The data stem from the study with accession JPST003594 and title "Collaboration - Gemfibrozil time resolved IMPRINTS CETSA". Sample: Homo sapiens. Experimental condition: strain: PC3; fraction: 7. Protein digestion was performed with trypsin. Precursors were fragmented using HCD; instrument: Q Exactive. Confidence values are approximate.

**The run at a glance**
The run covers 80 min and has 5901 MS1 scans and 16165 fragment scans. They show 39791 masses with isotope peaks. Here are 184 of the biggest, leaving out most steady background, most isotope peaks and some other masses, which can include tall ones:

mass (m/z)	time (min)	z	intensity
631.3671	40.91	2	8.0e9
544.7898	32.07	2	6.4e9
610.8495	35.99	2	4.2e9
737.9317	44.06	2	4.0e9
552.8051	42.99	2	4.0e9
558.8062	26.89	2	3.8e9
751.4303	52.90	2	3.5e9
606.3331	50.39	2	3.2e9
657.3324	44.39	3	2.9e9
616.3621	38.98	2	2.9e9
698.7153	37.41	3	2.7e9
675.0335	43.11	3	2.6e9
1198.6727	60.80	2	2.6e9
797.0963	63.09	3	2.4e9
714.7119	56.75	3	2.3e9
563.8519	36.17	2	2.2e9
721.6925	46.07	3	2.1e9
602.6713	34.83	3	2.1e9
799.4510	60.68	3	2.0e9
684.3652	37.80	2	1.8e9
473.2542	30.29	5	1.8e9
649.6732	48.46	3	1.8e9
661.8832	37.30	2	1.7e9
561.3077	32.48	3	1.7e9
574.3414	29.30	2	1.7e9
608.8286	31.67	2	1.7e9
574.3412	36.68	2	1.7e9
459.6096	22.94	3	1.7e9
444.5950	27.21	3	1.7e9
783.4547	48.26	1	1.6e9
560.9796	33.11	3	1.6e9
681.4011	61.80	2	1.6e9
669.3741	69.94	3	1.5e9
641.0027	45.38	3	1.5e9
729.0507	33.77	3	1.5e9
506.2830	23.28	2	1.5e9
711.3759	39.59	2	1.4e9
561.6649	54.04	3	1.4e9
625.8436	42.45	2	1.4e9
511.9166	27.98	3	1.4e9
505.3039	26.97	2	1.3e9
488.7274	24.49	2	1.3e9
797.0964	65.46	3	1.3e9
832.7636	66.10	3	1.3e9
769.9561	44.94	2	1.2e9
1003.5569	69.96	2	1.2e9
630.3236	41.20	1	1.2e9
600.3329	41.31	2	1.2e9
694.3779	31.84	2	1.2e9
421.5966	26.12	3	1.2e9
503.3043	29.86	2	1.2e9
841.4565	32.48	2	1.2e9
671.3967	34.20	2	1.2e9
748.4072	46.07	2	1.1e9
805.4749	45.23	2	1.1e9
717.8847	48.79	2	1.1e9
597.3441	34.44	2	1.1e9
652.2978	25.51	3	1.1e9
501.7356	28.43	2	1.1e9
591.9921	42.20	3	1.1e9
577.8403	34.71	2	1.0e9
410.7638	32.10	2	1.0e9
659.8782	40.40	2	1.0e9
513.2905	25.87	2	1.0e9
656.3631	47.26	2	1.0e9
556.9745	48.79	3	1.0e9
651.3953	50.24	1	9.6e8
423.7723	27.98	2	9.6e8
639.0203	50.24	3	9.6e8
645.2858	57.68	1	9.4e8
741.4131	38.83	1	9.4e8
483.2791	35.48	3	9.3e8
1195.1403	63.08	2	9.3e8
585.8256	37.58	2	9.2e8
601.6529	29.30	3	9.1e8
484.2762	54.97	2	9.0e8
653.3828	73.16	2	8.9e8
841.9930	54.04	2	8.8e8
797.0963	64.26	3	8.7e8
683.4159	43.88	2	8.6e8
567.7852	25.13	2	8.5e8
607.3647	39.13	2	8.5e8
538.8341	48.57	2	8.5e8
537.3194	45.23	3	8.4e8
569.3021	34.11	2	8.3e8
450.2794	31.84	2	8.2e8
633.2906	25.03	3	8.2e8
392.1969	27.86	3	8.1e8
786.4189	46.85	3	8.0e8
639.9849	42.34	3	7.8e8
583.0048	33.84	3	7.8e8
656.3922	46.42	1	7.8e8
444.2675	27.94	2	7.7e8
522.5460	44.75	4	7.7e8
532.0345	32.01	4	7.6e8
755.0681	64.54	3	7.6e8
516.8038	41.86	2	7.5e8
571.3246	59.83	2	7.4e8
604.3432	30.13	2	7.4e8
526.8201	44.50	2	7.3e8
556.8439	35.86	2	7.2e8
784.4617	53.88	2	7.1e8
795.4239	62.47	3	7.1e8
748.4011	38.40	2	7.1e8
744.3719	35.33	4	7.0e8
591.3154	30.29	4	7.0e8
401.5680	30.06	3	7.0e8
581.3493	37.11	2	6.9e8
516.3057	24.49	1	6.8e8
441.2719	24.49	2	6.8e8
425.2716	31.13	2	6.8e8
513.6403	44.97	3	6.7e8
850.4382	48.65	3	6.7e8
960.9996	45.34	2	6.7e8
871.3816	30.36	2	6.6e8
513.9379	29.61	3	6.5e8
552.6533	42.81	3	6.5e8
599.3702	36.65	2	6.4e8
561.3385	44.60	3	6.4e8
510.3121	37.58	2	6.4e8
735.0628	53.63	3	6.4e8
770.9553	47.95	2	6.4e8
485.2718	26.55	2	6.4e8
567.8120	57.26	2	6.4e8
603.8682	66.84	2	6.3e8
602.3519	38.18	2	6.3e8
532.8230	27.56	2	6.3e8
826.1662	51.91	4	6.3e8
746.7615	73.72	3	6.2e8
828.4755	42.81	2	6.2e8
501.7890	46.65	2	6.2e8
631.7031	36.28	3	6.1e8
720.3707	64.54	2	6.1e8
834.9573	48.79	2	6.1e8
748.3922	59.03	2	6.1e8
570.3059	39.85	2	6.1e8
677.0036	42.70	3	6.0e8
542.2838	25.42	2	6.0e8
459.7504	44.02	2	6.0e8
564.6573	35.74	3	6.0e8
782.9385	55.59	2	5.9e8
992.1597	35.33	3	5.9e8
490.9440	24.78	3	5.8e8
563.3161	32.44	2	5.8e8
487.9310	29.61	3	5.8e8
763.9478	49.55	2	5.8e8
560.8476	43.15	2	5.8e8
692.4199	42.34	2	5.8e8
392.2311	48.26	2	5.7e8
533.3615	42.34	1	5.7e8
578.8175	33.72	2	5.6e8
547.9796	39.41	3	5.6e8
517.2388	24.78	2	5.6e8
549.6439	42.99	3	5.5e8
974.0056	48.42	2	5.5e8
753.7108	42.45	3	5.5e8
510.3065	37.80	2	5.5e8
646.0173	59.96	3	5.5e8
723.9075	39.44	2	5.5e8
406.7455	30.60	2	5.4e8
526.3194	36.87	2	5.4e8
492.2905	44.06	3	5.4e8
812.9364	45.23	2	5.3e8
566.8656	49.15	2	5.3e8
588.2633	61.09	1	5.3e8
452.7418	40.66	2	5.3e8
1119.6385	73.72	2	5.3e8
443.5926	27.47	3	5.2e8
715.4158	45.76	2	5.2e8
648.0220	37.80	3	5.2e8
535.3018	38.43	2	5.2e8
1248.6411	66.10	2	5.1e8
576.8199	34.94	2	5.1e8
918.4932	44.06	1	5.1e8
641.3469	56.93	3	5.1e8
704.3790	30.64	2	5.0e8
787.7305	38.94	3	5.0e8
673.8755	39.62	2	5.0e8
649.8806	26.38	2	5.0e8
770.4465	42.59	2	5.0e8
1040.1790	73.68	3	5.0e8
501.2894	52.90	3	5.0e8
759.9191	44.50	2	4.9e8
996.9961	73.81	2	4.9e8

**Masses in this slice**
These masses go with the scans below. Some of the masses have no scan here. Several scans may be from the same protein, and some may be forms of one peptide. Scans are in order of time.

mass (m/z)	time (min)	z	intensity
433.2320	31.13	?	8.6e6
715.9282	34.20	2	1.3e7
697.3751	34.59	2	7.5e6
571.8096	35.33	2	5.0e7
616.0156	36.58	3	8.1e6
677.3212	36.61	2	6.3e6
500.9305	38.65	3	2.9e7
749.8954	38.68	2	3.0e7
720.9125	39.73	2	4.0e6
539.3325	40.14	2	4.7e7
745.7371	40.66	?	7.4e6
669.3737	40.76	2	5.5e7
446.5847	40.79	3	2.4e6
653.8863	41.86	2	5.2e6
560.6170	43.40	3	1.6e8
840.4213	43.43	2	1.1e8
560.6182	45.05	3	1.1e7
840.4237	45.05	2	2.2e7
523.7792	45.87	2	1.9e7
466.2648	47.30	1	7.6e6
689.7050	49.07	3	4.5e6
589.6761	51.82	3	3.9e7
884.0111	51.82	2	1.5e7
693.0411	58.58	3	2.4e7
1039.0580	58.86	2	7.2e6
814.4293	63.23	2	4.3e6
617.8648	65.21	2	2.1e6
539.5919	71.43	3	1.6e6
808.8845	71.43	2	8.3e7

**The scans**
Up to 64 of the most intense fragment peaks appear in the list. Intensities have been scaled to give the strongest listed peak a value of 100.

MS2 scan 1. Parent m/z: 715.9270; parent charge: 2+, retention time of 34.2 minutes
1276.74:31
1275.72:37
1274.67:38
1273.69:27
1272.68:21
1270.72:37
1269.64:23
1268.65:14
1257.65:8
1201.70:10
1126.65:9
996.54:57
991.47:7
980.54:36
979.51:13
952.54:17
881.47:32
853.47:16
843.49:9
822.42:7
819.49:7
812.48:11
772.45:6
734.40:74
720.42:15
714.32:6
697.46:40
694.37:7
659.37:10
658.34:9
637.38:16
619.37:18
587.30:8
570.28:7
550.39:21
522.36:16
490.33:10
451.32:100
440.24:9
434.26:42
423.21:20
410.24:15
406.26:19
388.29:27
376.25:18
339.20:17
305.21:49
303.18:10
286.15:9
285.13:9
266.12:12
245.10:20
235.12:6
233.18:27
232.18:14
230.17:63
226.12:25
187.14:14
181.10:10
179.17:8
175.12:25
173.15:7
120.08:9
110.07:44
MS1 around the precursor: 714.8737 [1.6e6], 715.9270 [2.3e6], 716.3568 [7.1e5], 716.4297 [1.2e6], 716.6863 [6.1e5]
Peptide call: K(tmtpro)GEDFVK(tmtpro)
Chance of being right: 0.55
Next best: (tmtpro)-KGEDFVK(tmtpro) [0.10]; something unlisted [0.35]
The site of the modification is ambiguous.
Labelled peaks, assuming the first:
120.08 → Imm-F
305.21 → whole tag
451.32 → y1
490.33 → b2
550.39 → y2
619.37 → b3
697.46 → y3
734.40 → b4
812.48 → y4
853.47 → a5
881.47 → b5
952.54 → a6
980.54 → b6

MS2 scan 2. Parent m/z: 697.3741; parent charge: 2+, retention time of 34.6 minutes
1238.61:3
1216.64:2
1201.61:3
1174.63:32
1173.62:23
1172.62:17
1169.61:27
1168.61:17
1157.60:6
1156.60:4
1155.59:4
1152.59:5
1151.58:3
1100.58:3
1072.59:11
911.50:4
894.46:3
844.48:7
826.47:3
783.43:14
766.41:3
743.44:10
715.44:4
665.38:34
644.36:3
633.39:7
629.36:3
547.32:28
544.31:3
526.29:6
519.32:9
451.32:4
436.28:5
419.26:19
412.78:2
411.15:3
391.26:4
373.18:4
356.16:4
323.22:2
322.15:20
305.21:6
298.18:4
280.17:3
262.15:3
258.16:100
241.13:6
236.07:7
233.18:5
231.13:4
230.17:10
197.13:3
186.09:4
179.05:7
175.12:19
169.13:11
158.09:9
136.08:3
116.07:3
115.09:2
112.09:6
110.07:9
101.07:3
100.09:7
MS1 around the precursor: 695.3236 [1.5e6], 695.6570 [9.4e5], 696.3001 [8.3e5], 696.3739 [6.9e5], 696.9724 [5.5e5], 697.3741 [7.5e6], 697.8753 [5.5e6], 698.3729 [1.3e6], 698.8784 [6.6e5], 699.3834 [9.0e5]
Peptide call: (tmtpro)-NQPVTLDM(ox)R
Chance of being right: 0.99
Labelled peaks:
101.07 → Imm-Q
112.09 → Imm-R-NH3
158.09 → y1-NH3
175.12 → y1
258.16 → y2-CH4SO
280.17 → internal PVT-H2O
298.18 → internal PVT
305.21 → whole tag
322.15 → y2
373.18 → y3-CH4SO
391.26 → a1
419.26 → b1
519.32 → a2
526.29 → internal PVTLD
547.32 → b2
644.36 → b3
665.38 → precursor-CH4SO++
715.44 → a4
743.44 → b4
783.43 → y7-CH4SO
826.47 → b5-H2O
844.48 → b5
911.50 → y8-CH4SO
1072.59 → b7
1201.61 → b8-H2O

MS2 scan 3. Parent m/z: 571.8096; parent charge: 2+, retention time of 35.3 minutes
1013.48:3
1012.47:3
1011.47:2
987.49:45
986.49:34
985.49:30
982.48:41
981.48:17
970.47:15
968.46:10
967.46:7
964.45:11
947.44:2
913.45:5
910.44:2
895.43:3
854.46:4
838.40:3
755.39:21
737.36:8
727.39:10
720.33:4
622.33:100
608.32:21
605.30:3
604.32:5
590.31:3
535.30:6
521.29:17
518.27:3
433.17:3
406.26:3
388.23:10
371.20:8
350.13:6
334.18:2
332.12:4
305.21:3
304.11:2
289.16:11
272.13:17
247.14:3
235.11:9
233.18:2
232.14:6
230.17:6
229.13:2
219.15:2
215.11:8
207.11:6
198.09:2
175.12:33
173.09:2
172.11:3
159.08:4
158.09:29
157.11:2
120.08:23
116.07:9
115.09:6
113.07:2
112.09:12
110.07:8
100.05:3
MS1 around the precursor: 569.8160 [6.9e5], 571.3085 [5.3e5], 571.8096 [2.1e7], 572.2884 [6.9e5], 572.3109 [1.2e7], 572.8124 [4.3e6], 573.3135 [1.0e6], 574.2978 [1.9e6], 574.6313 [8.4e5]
Peptide call: (tmtpro)-TDSFVGGR
Chance of being right: 0.99
Labelled peaks:
112.09 → Imm-R-NH3
120.08 → Imm-F
157.11 → y1-H2O
158.09 → y1-NH3
175.12 → y1
207.11 → internal SF-CO
215.11 → y2-NH3
232.14 → y2
235.11 → internal SF
272.13 → y3-NH3
289.16 → y3
305.21 → whole tag
332.12 → internal DSF-H2O
334.18 → internal SFV
350.13 → internal DSF
371.20 → y4-NH3
388.23 → y4
406.26 → b1
518.27 → y5-NH3
521.29 → b2
535.30 → y5
590.31 → b3-H2O
604.32 → y6-H2O
605.30 → y6-NH3
608.32 → b3
622.33 → y6
720.33 → y7-NH3
727.39 → a4
737.36 → y7
755.39 → b4
854.46 → b5

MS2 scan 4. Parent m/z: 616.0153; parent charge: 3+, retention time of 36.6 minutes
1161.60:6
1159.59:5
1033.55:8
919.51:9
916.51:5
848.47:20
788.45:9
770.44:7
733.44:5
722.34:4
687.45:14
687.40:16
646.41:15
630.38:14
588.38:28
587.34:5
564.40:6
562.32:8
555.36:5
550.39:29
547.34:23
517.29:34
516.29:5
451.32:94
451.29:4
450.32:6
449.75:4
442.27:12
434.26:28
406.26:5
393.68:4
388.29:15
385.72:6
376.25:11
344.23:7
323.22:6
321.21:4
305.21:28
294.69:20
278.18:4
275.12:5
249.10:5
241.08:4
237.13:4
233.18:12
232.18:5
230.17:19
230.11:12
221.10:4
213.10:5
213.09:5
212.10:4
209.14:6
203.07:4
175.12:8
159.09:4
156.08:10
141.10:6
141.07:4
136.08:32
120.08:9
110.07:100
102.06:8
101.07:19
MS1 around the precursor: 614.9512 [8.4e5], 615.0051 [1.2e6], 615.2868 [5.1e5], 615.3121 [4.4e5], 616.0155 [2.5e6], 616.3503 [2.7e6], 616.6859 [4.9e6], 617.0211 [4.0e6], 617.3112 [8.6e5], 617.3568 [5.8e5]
Peptide call: (tmtpro)-PDLGTQENVHK(tmtpro)
Chance of being right: 0.99
Labelled peaks:
101.07 → Imm-Q
102.06 → Imm-E
110.07 → Imm-H
209.14 → internal VH-CO
212.10 → internal TQ-H2O
230.11 → internal TQ
237.13 → internal VH
294.69 → y2++
305.21 → whole tag
344.23 → y3++
451.32 → y1
517.29 → b2
588.38 → y2
630.38 → b3
687.40 → b4
687.45 → y3
770.44 → b5-H2O
788.45 → b5
916.51 → b6
1159.59 → b8

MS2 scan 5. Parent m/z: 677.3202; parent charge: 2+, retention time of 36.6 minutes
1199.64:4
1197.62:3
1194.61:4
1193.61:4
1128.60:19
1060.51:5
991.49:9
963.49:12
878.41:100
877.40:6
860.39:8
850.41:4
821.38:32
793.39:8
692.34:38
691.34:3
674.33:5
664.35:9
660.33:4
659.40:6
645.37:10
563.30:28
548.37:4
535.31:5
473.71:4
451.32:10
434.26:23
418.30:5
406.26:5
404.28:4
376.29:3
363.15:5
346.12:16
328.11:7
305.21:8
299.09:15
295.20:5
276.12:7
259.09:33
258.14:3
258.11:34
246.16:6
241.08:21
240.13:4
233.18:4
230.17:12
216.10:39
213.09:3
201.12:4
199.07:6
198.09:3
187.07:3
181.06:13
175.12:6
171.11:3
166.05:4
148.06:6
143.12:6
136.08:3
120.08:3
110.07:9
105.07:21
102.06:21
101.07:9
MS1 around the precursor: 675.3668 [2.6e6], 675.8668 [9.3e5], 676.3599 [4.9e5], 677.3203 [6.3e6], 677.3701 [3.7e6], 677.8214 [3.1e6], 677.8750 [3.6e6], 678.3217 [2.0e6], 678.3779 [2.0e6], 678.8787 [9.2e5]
Peptide call: (tmtpro)-EEEEGISQE
Chance of being right: 0.99
Labelled peaks:
101.07 → Imm-Q
102.06 → Imm-E
143.12 → internal GI-CO
148.06 → y1
171.11 → internal GI
187.07 → internal EG
198.09 → internal SQ-H2O
201.12 → internal IS
216.10 → internal SQ
240.13 → internal GIS-H2O
258.11 → y2-H2O
258.14 → internal GIS
259.09 → y2-NH3
276.12 → y2
305.21 → whole tag
346.12 → y3-NH3
363.15 → y3
406.26 → a1
434.26 → b1
535.31 → a2
563.30 → b2
664.35 → a3
674.33 → b3-H2O
692.34 → b3
793.39 → a4
821.38 → b4
850.41 → a5
860.39 → b5-H2O
878.41 → b5
963.49 → a6
991.49 → b6
1060.51 → b7-H2O

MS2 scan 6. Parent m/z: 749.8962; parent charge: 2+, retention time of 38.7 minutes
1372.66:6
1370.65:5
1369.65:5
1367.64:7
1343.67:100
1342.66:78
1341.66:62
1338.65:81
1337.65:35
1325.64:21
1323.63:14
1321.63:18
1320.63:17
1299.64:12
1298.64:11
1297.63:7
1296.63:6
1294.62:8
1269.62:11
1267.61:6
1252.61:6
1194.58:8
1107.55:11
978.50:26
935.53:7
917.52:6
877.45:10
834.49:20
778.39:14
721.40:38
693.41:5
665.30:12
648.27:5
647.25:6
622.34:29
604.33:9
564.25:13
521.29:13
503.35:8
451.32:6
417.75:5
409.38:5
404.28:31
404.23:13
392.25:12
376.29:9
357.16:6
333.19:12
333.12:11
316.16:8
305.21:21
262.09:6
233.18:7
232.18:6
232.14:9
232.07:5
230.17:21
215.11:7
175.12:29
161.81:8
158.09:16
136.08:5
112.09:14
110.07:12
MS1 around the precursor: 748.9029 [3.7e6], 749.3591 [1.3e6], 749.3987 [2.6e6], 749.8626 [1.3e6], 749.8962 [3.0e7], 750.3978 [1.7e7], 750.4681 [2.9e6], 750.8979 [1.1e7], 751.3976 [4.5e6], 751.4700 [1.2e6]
Peptide call: (tmtpro)-SETVLTC(cam)ATGR
Chance of being right: 0.99
Labelled peaks:
112.09 → Imm-R-NH3
158.09 → y1-NH3
175.12 → y1
215.11 → y2-NH3
232.14 → y2
305.21 → whole tag
316.16 → y3-NH3
333.12 → internal TC(cam)A
333.19 → y3
392.25 → b1
404.23 → y4
521.29 → b2
564.25 → y5
604.33 → b3-H2O
622.34 → b3
648.27 → y6-NH3
665.30 → y6
693.41 → a4
721.40 → b4
778.39 → y7
834.49 → b5
877.45 → y8
917.52 → b6-H2O
935.53 → b6
978.50 → y9
1107.55 → y10

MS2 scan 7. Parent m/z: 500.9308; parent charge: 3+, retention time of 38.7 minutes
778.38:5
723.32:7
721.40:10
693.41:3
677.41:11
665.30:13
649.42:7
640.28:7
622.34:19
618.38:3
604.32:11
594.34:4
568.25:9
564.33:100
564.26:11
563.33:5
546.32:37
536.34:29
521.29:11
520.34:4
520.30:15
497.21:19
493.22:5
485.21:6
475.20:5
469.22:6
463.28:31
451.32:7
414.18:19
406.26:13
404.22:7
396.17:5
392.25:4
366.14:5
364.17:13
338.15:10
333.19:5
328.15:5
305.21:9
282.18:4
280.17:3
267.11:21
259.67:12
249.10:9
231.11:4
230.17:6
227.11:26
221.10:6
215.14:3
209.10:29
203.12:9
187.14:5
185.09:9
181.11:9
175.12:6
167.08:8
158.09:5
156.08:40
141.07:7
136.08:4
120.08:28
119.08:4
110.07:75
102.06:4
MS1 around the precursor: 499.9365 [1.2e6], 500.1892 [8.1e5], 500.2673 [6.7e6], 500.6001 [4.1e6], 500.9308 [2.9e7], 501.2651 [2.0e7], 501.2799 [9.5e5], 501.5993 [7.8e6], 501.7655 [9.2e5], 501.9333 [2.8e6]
Peptide call: (tmtpro)-SETVLTC(cam)ATGR as its M+2 isotope
Chance of being right: 0.90
Labelled peaks:
102.06 → Imm-E
158.09 → y1-NH3
175.12 → y1
305.21 → whole tag
333.19 → y3
392.25 → b1
404.22 → y4
521.29 → b2
594.34 → a3
604.32 → b3-H2O
622.34 → b3
665.30 → y6
693.41 → a4
721.40 → b4
778.38 → y7

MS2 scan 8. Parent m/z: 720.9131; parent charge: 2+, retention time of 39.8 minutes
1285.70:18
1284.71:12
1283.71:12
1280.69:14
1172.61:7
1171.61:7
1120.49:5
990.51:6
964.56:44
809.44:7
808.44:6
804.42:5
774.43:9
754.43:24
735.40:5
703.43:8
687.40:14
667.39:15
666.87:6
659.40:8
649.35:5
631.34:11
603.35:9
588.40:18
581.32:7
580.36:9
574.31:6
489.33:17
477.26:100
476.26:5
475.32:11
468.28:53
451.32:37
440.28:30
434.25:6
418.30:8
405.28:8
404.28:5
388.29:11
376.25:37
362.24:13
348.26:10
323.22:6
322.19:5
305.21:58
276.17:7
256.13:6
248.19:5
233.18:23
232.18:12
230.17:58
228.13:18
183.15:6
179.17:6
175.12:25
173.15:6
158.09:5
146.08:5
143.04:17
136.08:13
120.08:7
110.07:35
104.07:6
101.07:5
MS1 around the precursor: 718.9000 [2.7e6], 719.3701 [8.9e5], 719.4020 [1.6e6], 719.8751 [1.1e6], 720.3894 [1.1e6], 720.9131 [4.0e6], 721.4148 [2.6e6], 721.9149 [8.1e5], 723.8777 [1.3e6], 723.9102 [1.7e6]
Peptide call: (tmtpro)-GDPLSSEK(tmtpro)
Chance of being right: 0.99
Labelled peaks:
305.21 → whole tag
362.24 → b1
434.25 → y5++
451.32 → y1
477.26 → b2
574.31 → b3
580.36 → y2
659.40 → a4
667.39 → y3
687.40 → b4
754.43 → y4
774.43 → b5
964.56 → y6
990.51 → b7

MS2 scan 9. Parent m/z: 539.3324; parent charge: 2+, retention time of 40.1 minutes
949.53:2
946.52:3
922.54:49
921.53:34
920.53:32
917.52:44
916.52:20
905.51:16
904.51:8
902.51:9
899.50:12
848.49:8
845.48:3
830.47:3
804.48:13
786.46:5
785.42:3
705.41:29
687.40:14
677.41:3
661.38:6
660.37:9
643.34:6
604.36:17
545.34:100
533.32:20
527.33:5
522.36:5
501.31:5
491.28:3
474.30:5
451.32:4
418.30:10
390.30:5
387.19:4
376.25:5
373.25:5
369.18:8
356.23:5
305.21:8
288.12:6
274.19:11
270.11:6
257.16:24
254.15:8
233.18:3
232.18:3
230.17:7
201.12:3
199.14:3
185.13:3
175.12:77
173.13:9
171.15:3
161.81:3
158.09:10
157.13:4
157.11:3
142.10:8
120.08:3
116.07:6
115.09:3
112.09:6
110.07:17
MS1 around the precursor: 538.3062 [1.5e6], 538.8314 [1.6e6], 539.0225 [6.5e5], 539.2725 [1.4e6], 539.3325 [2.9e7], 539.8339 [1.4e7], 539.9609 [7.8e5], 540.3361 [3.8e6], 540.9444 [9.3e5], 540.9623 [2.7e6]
Peptide call: (tmtpro)-IDATVVR
Chance of being right: 0.99
Labelled peaks:
112.09 → Imm-R-NH3
157.11 → y1-H2O
158.09 → y1-NH3
171.15 → internal VV-CO
173.13 → internal TV-CO
175.12 → y1
199.14 → internal VV
201.12 → internal TV
257.16 → y2-NH3
270.11 → internal DAT-H2O
274.19 → y2
288.12 → internal DAT
305.21 → whole tag
356.23 → y3-NH3
373.25 → y3
387.19 → internal DATV
390.30 → a1
418.30 → b1
474.30 → y4
527.33 → y5-H2O
533.32 → b2
545.34 → y5
604.36 → b3
643.34 → y6-NH3
660.37 → y6
677.41 → a4
687.40 → b4-H2O
705.41 → b4
786.46 → b5-H2O
804.48 → b5

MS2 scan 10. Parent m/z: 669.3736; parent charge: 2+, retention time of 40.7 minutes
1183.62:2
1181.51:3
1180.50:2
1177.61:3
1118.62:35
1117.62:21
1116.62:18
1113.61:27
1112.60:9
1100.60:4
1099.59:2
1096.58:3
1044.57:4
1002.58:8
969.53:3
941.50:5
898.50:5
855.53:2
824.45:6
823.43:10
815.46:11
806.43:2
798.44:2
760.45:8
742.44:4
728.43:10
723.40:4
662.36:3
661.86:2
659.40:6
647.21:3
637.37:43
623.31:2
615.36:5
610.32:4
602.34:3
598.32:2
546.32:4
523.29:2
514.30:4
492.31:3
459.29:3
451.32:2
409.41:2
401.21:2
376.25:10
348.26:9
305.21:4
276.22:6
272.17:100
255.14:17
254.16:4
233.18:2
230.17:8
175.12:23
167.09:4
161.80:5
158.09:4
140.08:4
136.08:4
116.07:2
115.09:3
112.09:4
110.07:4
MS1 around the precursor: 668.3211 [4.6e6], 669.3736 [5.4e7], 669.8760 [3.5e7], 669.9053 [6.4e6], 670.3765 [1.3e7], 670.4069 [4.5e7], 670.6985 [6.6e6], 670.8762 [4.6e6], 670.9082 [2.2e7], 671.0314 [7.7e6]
Peptide call: (tmtpro)-AM(ox)SLTIEPR
Chance of being right: 0.99
Labelled peaks:
112.09 → Imm-R-NH3
158.09 → y1-NH3
175.12 → y1
254.16 → y2-H2O
255.14 → y2-NH3
272.17 → y2
305.21 → whole tag
348.26 → a1
376.25 → b1
401.21 → y3
459.29 → b2-CH4SO
514.30 → y4
523.29 → b2
546.32 → b3-CH4SO
598.32 → y5-NH3
610.32 → b3
637.37 → precursor-CH4SO++
659.40 → b4-CH4SO
723.40 → b4
728.43 → y6
760.45 → b5-CH4SO
798.44 → y7-NH3
806.43 → b5-H2O
815.46 → y7
824.45 → b5
898.50 → y8-CH4SO
1002.58 → b7-CH4SO

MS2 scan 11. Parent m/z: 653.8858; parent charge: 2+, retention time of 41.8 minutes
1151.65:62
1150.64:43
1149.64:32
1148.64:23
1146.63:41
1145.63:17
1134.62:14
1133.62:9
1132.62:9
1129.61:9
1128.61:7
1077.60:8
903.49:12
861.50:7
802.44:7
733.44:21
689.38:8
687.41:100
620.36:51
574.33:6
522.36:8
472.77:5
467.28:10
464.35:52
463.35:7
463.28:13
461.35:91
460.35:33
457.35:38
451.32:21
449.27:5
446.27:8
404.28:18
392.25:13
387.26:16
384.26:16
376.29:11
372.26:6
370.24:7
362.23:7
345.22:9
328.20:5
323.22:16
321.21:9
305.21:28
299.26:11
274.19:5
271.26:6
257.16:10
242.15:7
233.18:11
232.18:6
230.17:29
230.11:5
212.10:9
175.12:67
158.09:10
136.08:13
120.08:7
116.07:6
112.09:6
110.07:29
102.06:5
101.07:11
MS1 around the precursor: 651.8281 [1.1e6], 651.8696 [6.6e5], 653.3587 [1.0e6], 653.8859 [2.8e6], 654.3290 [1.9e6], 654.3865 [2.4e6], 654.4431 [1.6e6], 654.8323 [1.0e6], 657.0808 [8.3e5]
Peptide call: (tmtpro)-VTDIQTAVR
Chance of being right: 0.99
Labelled peaks:
101.07 → Imm-Q
112.09 → Imm-R-NH3
158.09 → y1-NH3
175.12 → y1
257.16 → y2-NH3
274.19 → y2
305.21 → whole tag
328.20 → y3-NH3
345.22 → y3
376.29 → a1
404.28 → b1
446.27 → y4
574.33 → y5
620.36 → b3
687.41 → y6
733.44 → b4
802.44 → y7
861.50 → b5
903.49 → y8

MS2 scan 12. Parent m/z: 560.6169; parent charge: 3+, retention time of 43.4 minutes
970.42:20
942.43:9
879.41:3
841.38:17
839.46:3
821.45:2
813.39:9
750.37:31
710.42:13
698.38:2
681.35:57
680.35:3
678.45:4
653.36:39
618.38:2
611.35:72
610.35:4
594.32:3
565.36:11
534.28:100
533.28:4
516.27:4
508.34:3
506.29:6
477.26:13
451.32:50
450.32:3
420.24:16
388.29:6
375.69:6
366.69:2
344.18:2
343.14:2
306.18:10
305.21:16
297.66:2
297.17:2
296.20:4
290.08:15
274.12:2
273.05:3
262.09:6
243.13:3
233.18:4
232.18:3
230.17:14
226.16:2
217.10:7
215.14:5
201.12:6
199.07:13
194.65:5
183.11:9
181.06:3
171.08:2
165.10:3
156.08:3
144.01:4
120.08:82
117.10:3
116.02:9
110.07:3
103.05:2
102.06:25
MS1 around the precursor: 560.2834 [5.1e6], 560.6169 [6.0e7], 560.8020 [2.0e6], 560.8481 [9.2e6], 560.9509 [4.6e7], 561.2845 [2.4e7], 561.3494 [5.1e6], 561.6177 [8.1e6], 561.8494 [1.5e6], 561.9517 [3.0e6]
Peptide call: (tmtpro)-DGGFC(cam)EVC(cam)K(tmtpro)
Chance of being right: 0.99
Labelled peaks:
102.06 → Imm-E
120.08 → Imm-F
226.16 → y1++
262.09 → internal C(cam)E-CO
290.08 → internal C(cam)E
297.66 → y2-NH3++
305.21 → whole tag
306.18 → y2++
420.24 → b1
451.32 → y1
477.26 → b2
506.29 → a3
516.27 → b3-H2O
534.28 → b3
594.32 → y2-NH3
611.35 → y2
653.36 → a4
681.35 → b4
710.42 → y3
813.39 → a5
821.45 → y4-H2O
839.46 → y4
841.38 → b5
942.43 → a6
970.42 → b6

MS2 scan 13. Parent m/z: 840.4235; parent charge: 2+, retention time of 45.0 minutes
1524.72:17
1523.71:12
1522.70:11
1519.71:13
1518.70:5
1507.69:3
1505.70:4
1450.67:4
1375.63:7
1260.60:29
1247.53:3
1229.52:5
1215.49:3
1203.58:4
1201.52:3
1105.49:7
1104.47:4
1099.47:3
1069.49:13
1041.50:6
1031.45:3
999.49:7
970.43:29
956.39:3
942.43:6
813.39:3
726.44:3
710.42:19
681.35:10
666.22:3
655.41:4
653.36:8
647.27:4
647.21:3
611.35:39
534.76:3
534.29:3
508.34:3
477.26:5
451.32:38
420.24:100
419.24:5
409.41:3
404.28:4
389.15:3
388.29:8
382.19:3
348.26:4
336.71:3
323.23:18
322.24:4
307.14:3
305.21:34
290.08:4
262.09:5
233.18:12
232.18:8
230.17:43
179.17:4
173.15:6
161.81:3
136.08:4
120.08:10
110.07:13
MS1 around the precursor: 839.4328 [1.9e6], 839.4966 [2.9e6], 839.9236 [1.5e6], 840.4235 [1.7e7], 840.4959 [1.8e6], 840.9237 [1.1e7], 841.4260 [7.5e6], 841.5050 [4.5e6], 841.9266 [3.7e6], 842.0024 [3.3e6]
The same neutral mass as scan 12, in a different charge state, but 2 min later. The peaks in common include scan 12's b1, b2, b3, b4, b6, y1, y2 and y3.
Peptide call: (tmtpro)-DGGFC(cam)EVC(cam)K(tmtpro)
Chance of being right: 0.99
Labelled peaks:
120.08 → Imm-F
262.09 → internal C(cam)E-CO
290.08 → internal C(cam)E
305.21 → whole tag
389.15 → internal C(cam)EV
420.24 → b1
451.32 → y1
477.26 → b2
534.29 → b3
611.35 → y2
653.36 → a4
681.35 → b4
710.42 → y3
942.43 → a6
970.43 → b6
999.49 → y5
1041.50 → a7
1069.49 → b7
1203.58 → y7
1229.52 → b8
1260.60 → y8

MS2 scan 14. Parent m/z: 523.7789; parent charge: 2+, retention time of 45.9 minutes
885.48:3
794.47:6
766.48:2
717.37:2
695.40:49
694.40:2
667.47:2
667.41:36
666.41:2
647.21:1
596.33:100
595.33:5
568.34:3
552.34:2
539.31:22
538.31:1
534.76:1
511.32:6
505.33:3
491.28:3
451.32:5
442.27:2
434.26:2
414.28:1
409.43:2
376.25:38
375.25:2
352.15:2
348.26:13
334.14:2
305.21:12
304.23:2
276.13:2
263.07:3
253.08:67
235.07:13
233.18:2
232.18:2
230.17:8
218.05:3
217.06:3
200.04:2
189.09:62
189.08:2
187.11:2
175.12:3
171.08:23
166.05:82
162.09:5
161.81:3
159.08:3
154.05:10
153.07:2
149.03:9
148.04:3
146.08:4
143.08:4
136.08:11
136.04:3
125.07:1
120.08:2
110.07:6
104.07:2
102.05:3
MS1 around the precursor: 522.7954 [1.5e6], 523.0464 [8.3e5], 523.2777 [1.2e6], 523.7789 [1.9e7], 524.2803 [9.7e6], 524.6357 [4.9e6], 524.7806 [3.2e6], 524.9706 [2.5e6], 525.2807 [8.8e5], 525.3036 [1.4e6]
Peptide call: (tmtpro)-AYGVVSM(ox)
Chance of being right: 0.99
Labelled peaks:
102.05 → y1-CH4SO
136.08 → Imm-Y
148.04 → y1-H2O
166.05 → y1
187.11 → internal VS
189.09 → y2-CH4SO
235.07 → y2-H2O
253.08 → y2
305.21 → whole tag
334.14 → y3-H2O
348.26 → a1
352.15 → y3
376.25 → b1
511.32 → a2
539.31 → b2
568.34 → a3
596.33 → b3
667.41 → a4
695.40 → b4
766.48 → a5
794.47 → b5

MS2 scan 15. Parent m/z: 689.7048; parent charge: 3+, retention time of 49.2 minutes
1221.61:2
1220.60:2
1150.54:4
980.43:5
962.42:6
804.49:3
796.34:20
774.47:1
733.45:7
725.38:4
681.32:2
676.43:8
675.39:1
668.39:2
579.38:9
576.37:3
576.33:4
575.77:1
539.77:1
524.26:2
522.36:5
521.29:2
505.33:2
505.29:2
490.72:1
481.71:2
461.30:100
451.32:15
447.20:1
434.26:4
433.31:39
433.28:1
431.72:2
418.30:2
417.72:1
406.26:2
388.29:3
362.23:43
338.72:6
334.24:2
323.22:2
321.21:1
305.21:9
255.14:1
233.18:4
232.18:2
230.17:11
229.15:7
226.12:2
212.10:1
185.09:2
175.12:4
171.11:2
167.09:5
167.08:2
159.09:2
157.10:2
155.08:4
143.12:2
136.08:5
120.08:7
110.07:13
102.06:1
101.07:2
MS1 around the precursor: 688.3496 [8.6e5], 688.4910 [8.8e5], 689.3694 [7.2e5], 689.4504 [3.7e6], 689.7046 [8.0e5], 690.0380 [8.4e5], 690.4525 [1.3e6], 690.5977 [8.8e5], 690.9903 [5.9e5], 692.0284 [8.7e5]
Peptide call: (tmtpro)-ESC(cam)DPSLGLAGPGAK(tmtpro)
Chance of being right: 0.99
Labelled peaks:
102.06 → Imm-E
212.10 → internal GPG
226.12 → internal AGP
305.21 → whole tag
338.72 → y4++
406.26 → a1
433.31 → y1-H2O
434.26 → b1
451.32 → y1
505.33 → y2-NH3
521.29 → b2
522.36 → y2
579.38 → y3
676.43 → y4
681.32 → b3
733.45 → y5
796.34 → b4
804.49 → y6
962.42 → b6-H2O
980.43 → b6
1150.54 → b8

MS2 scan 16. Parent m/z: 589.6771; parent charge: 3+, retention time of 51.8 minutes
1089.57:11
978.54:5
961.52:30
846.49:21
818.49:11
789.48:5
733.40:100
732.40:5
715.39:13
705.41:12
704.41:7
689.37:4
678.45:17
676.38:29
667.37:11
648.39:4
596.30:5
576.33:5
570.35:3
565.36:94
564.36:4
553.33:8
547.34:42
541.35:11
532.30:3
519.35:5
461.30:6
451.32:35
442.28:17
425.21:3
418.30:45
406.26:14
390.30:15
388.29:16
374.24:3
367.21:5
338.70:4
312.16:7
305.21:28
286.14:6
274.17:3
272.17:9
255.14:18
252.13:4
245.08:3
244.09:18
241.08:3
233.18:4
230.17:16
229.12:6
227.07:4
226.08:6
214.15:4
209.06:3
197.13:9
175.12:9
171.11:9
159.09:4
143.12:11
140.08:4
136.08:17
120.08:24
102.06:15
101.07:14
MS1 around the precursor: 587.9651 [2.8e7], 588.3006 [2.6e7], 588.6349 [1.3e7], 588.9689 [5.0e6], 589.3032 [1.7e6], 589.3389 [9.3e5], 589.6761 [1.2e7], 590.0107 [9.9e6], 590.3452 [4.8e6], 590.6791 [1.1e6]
Peptide call: (tmtpro)-IEEGLDQINK(tmtpro)
Chance of being right: 0.99
Labelled peaks:
101.07 → Imm-Q
102.06 → Imm-E
143.12 → internal GL-CO
171.11 → internal GL
229.12 → internal LD
244.09 → internal DQ
286.14 → internal GLD
305.21 → whole tag
390.30 → a1
418.30 → b1
451.32 → y1
519.35 → a2
547.34 → b2
565.36 → y2
648.39 → a3
676.38 → b3
678.45 → y3
705.41 → a4
715.39 → b4-H2O
733.40 → b4
789.48 → y4-NH3
818.49 → a5
846.49 → b5
961.52 → b6
1089.57 → b7

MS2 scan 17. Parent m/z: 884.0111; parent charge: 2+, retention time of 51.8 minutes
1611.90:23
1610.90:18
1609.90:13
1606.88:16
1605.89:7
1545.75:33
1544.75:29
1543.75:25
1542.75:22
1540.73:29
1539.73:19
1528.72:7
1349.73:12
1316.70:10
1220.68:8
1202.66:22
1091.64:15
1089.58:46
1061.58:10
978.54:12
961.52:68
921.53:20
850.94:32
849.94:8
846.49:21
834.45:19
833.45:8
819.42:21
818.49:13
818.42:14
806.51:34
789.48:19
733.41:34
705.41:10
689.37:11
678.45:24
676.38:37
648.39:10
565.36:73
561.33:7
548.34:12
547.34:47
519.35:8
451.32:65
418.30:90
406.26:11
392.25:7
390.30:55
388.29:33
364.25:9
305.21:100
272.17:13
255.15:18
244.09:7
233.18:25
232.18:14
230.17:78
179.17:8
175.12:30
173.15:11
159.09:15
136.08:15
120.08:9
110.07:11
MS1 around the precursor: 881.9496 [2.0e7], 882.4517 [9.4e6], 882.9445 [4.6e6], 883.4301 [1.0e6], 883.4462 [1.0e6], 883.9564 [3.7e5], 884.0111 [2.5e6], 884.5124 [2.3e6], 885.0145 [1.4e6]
The same neutral mass as scan 16, in a different charge state and at about the same time. The peaks in common include that scan's b3, b4, b5, b6, b7, y1, y2 and y3.
Peptide call: (tmtpro)-IEEGLDQINK(tmtpro)
Chance of being right: 0.99
Labelled peaks:
244.09 → internal DQ
305.21 → whole tag
390.30 → a1
418.30 → b1
451.32 → y1
519.35 → a2
547.34 → b2
548.34 → y2-NH3
565.36 → y2
648.39 → a3
676.38 → b3
678.45 → y3
705.41 → a4
733.41 → b4
789.48 → y4-NH3
806.51 → y4
818.49 → a5
846.49 → b5
921.53 → y5
961.52 → b6
1061.58 → a7
1089.58 → b7
1091.64 → y7
1202.66 → b8
1220.68 → y8
1316.70 → b9
1349.73 → y9

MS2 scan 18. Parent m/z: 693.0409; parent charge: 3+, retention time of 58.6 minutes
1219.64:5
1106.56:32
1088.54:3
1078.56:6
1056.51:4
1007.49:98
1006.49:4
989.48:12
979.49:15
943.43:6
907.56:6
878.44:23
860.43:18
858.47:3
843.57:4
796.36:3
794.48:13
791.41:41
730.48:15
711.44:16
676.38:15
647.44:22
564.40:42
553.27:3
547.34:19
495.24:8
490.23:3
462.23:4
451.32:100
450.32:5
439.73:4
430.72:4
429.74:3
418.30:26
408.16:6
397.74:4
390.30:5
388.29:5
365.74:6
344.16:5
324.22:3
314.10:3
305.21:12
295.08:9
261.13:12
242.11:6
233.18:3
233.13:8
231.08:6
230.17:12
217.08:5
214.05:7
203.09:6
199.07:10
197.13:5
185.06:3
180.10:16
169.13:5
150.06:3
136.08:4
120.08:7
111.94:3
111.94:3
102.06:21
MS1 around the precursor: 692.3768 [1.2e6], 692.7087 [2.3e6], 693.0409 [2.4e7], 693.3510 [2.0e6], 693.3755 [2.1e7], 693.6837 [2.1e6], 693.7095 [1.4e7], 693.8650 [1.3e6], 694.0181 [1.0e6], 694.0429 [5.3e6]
Peptide call: (tmtpro)-IEEDSEVLM(ox)M(ox)IK(tmtpro)
Chance of being right: 0.99
Labelled peaks:
102.06 → Imm-E
199.07 → internal SE-H2O
217.08 → internal SE
233.13 → internal LM(ox)-CO
261.13 → internal LM(ox)
295.08 → internal M(ox)M(ox)
305.21 → whole tag
390.30 → a1
397.74 → y4-CH4SO++
408.16 → internal LM(ox)M(ox)
418.30 → b1
429.74 → y4++
451.32 → y1
547.34 → b2
564.40 → y2
647.44 → y3-CH4SO
676.38 → b3
711.44 → y3
791.41 → b4
794.48 → y4-CH4SO
858.47 → y4
860.43 → b5-H2O
878.44 → b5
907.56 → y5-CH4SO
979.49 → a6
989.48 → b6-H2O
1007.49 → b6
1078.56 → a7
1088.54 → b7-H2O
1106.56 → b7
1219.64 → b8

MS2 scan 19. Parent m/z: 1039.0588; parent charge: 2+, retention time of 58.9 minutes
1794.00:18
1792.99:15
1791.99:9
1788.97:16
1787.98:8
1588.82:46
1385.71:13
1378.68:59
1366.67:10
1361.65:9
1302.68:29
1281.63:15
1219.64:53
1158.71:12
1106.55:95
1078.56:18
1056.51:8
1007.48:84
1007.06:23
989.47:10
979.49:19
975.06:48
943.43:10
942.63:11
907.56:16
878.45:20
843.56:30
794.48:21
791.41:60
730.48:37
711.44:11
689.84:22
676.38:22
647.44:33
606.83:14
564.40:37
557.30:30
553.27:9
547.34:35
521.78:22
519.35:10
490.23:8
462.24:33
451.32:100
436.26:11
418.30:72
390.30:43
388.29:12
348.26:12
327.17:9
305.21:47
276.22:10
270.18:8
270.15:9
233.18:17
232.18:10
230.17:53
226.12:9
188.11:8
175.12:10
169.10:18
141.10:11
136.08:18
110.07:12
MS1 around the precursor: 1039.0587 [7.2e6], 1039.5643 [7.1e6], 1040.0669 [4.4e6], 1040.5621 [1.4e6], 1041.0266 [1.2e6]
Same neutral mass as scan 18, in a different charge state and at about the same time. Shared peaks include scan 18's b4, b5, b6, b7, b8, y1, y2 and y3.
Peptide call: (tmtpro)-IEEDSEVLM(ox)M(ox)IK(tmtpro)
Chance of being right: 0.99
Labelled peaks:
305.21 → whole tag
390.30 → a1
418.30 → b1
451.32 → y1
519.35 → a2
547.34 → b2
564.40 → y2
647.44 → y3-CH4SO
676.38 → b3
711.44 → y3
791.41 → b4
794.48 → y4-CH4SO
878.45 → b5
907.56 → y5-CH4SO
979.49 → a6
989.47 → b6-H2O
1007.06 → precursor-CH4SO++
1007.48 → b6
1078.56 → a7
1106.55 → b7
1219.64 → b8
1302.68 → b9-CH4SO
1366.67 → b9

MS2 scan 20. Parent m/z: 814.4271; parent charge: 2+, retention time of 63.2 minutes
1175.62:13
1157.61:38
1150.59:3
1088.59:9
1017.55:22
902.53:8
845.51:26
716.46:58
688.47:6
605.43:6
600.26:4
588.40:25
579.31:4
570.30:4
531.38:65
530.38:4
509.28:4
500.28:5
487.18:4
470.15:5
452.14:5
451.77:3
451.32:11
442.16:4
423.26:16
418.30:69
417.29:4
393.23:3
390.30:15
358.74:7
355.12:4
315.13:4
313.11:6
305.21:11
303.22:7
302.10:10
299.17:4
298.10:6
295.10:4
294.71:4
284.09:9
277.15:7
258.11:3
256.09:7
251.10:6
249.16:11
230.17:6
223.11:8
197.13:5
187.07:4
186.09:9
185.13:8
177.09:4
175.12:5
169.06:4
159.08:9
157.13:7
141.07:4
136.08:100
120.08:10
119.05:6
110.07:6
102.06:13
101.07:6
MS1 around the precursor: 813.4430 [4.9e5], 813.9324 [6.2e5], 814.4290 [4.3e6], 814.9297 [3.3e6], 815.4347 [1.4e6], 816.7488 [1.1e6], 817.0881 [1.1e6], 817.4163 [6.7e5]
Peptide call: (tmtpro)-ILGQEGDASYLAS
Chance of being right: 0.99
Labelled peaks:
101.07 → Imm-Q
102.06 → Imm-E
136.08 → Imm-Y
157.13 → internal LA-CO
159.08 → y2-H2O
169.06 → internal EG-H2O
177.09 → y2
185.13 → internal LA
186.09 → internal GQ
187.07 → internal EG
223.11 → internal SY-CO
249.16 → internal YL-CO
251.10 → internal SY
258.11 → internal QE
277.15 → internal YL
284.09 → internal EGD-H2O
299.17 → internal LGQ
302.10 → internal EGD
305.21 → whole tag
315.13 → internal GQE
390.30 → a1
418.30 → b1
531.38 → b2
588.40 → b3
688.47 → a4
716.46 → b4
845.51 → b5
902.53 → b6
1017.55 → b7
1088.59 → b8
1157.61 → b9-H2O
1175.62 → b9

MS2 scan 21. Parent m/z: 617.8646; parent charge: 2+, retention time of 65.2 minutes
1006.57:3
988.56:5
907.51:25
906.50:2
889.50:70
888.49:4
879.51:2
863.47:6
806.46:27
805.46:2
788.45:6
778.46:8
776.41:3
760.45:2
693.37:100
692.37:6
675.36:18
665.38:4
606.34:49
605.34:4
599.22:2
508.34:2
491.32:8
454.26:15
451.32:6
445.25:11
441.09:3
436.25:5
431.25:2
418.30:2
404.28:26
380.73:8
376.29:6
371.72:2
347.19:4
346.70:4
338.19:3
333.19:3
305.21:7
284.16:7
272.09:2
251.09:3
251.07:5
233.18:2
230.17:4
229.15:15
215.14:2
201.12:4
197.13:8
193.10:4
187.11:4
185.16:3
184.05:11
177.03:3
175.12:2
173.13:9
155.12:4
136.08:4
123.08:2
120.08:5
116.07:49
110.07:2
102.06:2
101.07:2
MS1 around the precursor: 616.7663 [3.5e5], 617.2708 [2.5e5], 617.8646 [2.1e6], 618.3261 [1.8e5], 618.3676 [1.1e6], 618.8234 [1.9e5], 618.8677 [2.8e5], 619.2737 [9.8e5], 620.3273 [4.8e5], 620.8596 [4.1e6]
Peptide call: (tmtpro)-VSDSITVLP
Chance of being right: 0.99
Labelled peaks:
116.07 → y1
173.13 → internal SI-CO
197.13 → internal IT-H2O
201.12 → internal SI
215.14 → internal IT
229.15 → y2
305.21 → whole tag
376.29 → a1
404.28 → b1
491.32 → b2
606.34 → b3
665.38 → a4
675.36 → b4-H2O
693.37 → b4
778.46 → a5
788.45 → b5-H2O
806.46 → b5
879.51 → a6
889.50 → b6-H2O
907.51 → b6
988.56 → b7-H2O
1006.57 → b7

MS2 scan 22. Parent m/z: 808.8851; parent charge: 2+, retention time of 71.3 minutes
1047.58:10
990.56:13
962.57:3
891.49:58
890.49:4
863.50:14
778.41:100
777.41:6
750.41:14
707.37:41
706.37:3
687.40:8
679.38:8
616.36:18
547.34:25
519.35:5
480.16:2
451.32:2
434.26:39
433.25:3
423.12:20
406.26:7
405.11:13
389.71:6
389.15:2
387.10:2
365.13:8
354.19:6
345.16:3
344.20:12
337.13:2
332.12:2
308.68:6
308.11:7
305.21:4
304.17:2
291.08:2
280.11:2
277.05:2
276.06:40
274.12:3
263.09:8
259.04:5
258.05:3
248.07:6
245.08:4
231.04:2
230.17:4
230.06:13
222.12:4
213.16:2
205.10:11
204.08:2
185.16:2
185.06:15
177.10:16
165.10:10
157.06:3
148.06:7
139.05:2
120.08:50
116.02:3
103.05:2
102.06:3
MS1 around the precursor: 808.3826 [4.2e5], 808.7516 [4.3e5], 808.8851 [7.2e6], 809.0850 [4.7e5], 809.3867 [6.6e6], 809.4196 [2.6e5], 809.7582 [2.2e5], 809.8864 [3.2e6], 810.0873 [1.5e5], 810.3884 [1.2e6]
Peptide call: (tmtpro)-EIC(cam)ALVGFC(cam)DE
Chance of being right: 0.99
Labelled peaks:
102.06 → Imm-E
120.08 → Imm-F
148.06 → y1
177.10 → internal GF-CO
185.16 → internal LV-CO
205.10 → internal GF
213.16 → internal LV
245.08 → y2-H2O
248.07 → internal C(cam)D-CO
263.09 → y2
276.06 → internal C(cam)D
280.11 → internal FC(cam)-CO
304.17 → internal VGF
305.21 → whole tag
308.11 → internal FC(cam)
345.16 → internal IC(cam)A
365.13 → internal GFC(cam)
405.11 → y3-H2O
406.26 → a1
423.12 → y3
434.26 → b1
480.16 → internal GFC(cam)D
519.35 → a2
547.34 → b2
679.38 → a3
707.37 → b3
750.41 → a4
778.41 → b4
863.50 → a5
891.49 → b5
962.57 → a6
990.56 → b6
1047.58 → b7

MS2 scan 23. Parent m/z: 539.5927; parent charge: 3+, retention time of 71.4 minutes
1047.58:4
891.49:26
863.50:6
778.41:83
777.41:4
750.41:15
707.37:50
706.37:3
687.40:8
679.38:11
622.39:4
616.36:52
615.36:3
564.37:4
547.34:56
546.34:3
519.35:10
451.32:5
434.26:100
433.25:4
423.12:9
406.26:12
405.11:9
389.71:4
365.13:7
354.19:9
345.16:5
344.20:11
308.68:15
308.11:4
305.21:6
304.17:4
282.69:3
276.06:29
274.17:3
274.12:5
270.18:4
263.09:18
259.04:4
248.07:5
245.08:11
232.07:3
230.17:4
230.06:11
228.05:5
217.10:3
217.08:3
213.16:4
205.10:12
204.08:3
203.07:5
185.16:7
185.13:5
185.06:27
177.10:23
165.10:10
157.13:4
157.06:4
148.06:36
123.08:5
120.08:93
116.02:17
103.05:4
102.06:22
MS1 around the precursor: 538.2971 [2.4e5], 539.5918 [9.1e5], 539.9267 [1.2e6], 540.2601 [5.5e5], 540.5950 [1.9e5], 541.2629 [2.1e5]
Same neutral mass as scan 22, at another charge and at about the same time. The peaks in common include that scan's b2, b3, b4, b5, b7, y1, y2 and y3.
Peptide call: (tmtpro)-EIC(cam)ALVGFC(cam)DE
Chance of being right: 0.99
Labelled peaks:
102.06 → Imm-E
120.08 → Imm-F
148.06 → y1
157.13 → internal AL-CO
177.10 → internal GF-CO
185.13 → internal AL
185.16 → internal LV-CO
204.08 → internal C(cam)A-CO
205.10 → internal GF
213.16 → internal LV
232.07 → internal C(cam)A
245.08 → y2-H2O
248.07 → internal C(cam)D-CO
263.09 → y2
270.18 → internal LVG
276.06 → internal C(cam)D
304.17 → internal VGF
305.21 → whole tag
308.11 → internal FC(cam)
345.16 → internal IC(cam)A
365.13 → internal GFC(cam)
405.11 → y3-H2O
406.26 → a1
423.12 → y3
434.26 → b1
519.35 → a2
547.34 → b2
679.38 → a3
707.37 → b3
750.41 → a4
778.41 → b4
863.50 → a5
891.49 → b5
1047.58 → b7

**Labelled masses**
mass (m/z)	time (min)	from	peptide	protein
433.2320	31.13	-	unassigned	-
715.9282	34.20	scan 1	K(tmtpro)GEDFVK(tmtpro) (uncertain)	MDH2, if the peptide is right
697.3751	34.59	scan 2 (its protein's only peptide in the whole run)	(tmtpro)-NQPVTLDM(ox)R	MB21D2 (rests on one peptide)
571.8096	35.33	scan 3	(tmtpro)-TDSFVGGR	ALDH5A1
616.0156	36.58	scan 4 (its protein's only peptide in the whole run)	(tmtpro)-PDLGTQENVHK(tmtpro)	PITPNA (rests on one peptide)
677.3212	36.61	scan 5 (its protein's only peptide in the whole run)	(tmtpro)-EEEEGISQE	HMGA1 (rests on one peptide)
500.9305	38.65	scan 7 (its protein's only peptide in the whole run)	(tmtpro)-SETVLTC(cam)ATGR as its M+2 isotope	ITGA3 (rests on one peptide)
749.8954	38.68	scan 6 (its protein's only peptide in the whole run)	(tmtpro)-SETVLTC(cam)ATGR	ITGA3 (rests on one peptide)
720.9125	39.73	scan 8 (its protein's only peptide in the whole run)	(tmtpro)-GDPLSSEK(tmtpro)	GPRIN1 (rests on one peptide)
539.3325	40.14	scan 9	(tmtpro)-IDATVVR	CDCP1
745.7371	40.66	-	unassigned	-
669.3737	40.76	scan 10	(tmtpro)-AM(ox)SLTIEPR	CDCP1
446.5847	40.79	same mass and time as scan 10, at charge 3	(tmtpro)-AM(ox)SLTIEPR	CDCP1
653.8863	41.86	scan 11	(tmtpro)-VTDIQTAVR	PSAP
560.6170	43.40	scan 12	(tmtpro)-DGGFC(cam)EVC(cam)K(tmtpro)	PSAP
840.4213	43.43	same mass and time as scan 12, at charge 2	(tmtpro)-DGGFC(cam)EVC(cam)K(tmtpro)	PSAP
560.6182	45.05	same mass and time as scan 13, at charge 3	(tmtpro)-DGGFC(cam)EVC(cam)K(tmtpro)	PSAP
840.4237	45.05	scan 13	(tmtpro)-DGGFC(cam)EVC(cam)K(tmtpro)	PSAP
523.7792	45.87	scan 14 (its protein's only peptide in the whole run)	(tmtpro)-AYGVVSM(ox)	ACAA1 (rests on one peptide)
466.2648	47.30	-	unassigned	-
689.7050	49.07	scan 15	(tmtpro)-ESC(cam)DPSLGLAGPGAK(tmtpro)	TACC1
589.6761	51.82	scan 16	(tmtpro)-IEEGLDQINK(tmtpro)	SNAP23
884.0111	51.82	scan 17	(tmtpro)-IEEGLDQINK(tmtpro)	SNAP23
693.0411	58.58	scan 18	(tmtpro)-IEEDSEVLM(ox)M(ox)IK(tmtpro)	CUTA
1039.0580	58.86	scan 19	(tmtpro)-IEEDSEVLM(ox)M(ox)IK(tmtpro)	CUTA
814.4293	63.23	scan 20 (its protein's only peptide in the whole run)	(tmtpro)-ILGQEGDASYLAS	ILF2 (rests on one peptide)
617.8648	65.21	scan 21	(tmtpro)-VSDSITVLP	CUTA
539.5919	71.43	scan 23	(tmtpro)-EIC(cam)ALVGFC(cam)DE	PSAP
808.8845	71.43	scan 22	(tmtpro)-EIC(cam)ALVGFC(cam)DE	PSAP

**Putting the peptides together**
- Scans 9 and 10: 2 peptides of CUB domain-containing protein 1 (CDCP1, Q9H5V8). These scans cover residues 167-173 and 354-362 of its 836 residues.
- Scans 11, 12, 13, 22 and 23: 3 peptides of Prosaposin (PSAP, P07602). These scans cover residues 205-213, 263-273 and 405-413 of its 524 residues.
- Scans 18, 19 and 21: 2 peptides of Protein CutA (CUTA, O60888). These scans cover residues 113-124 and 171-179 of its 179 residues.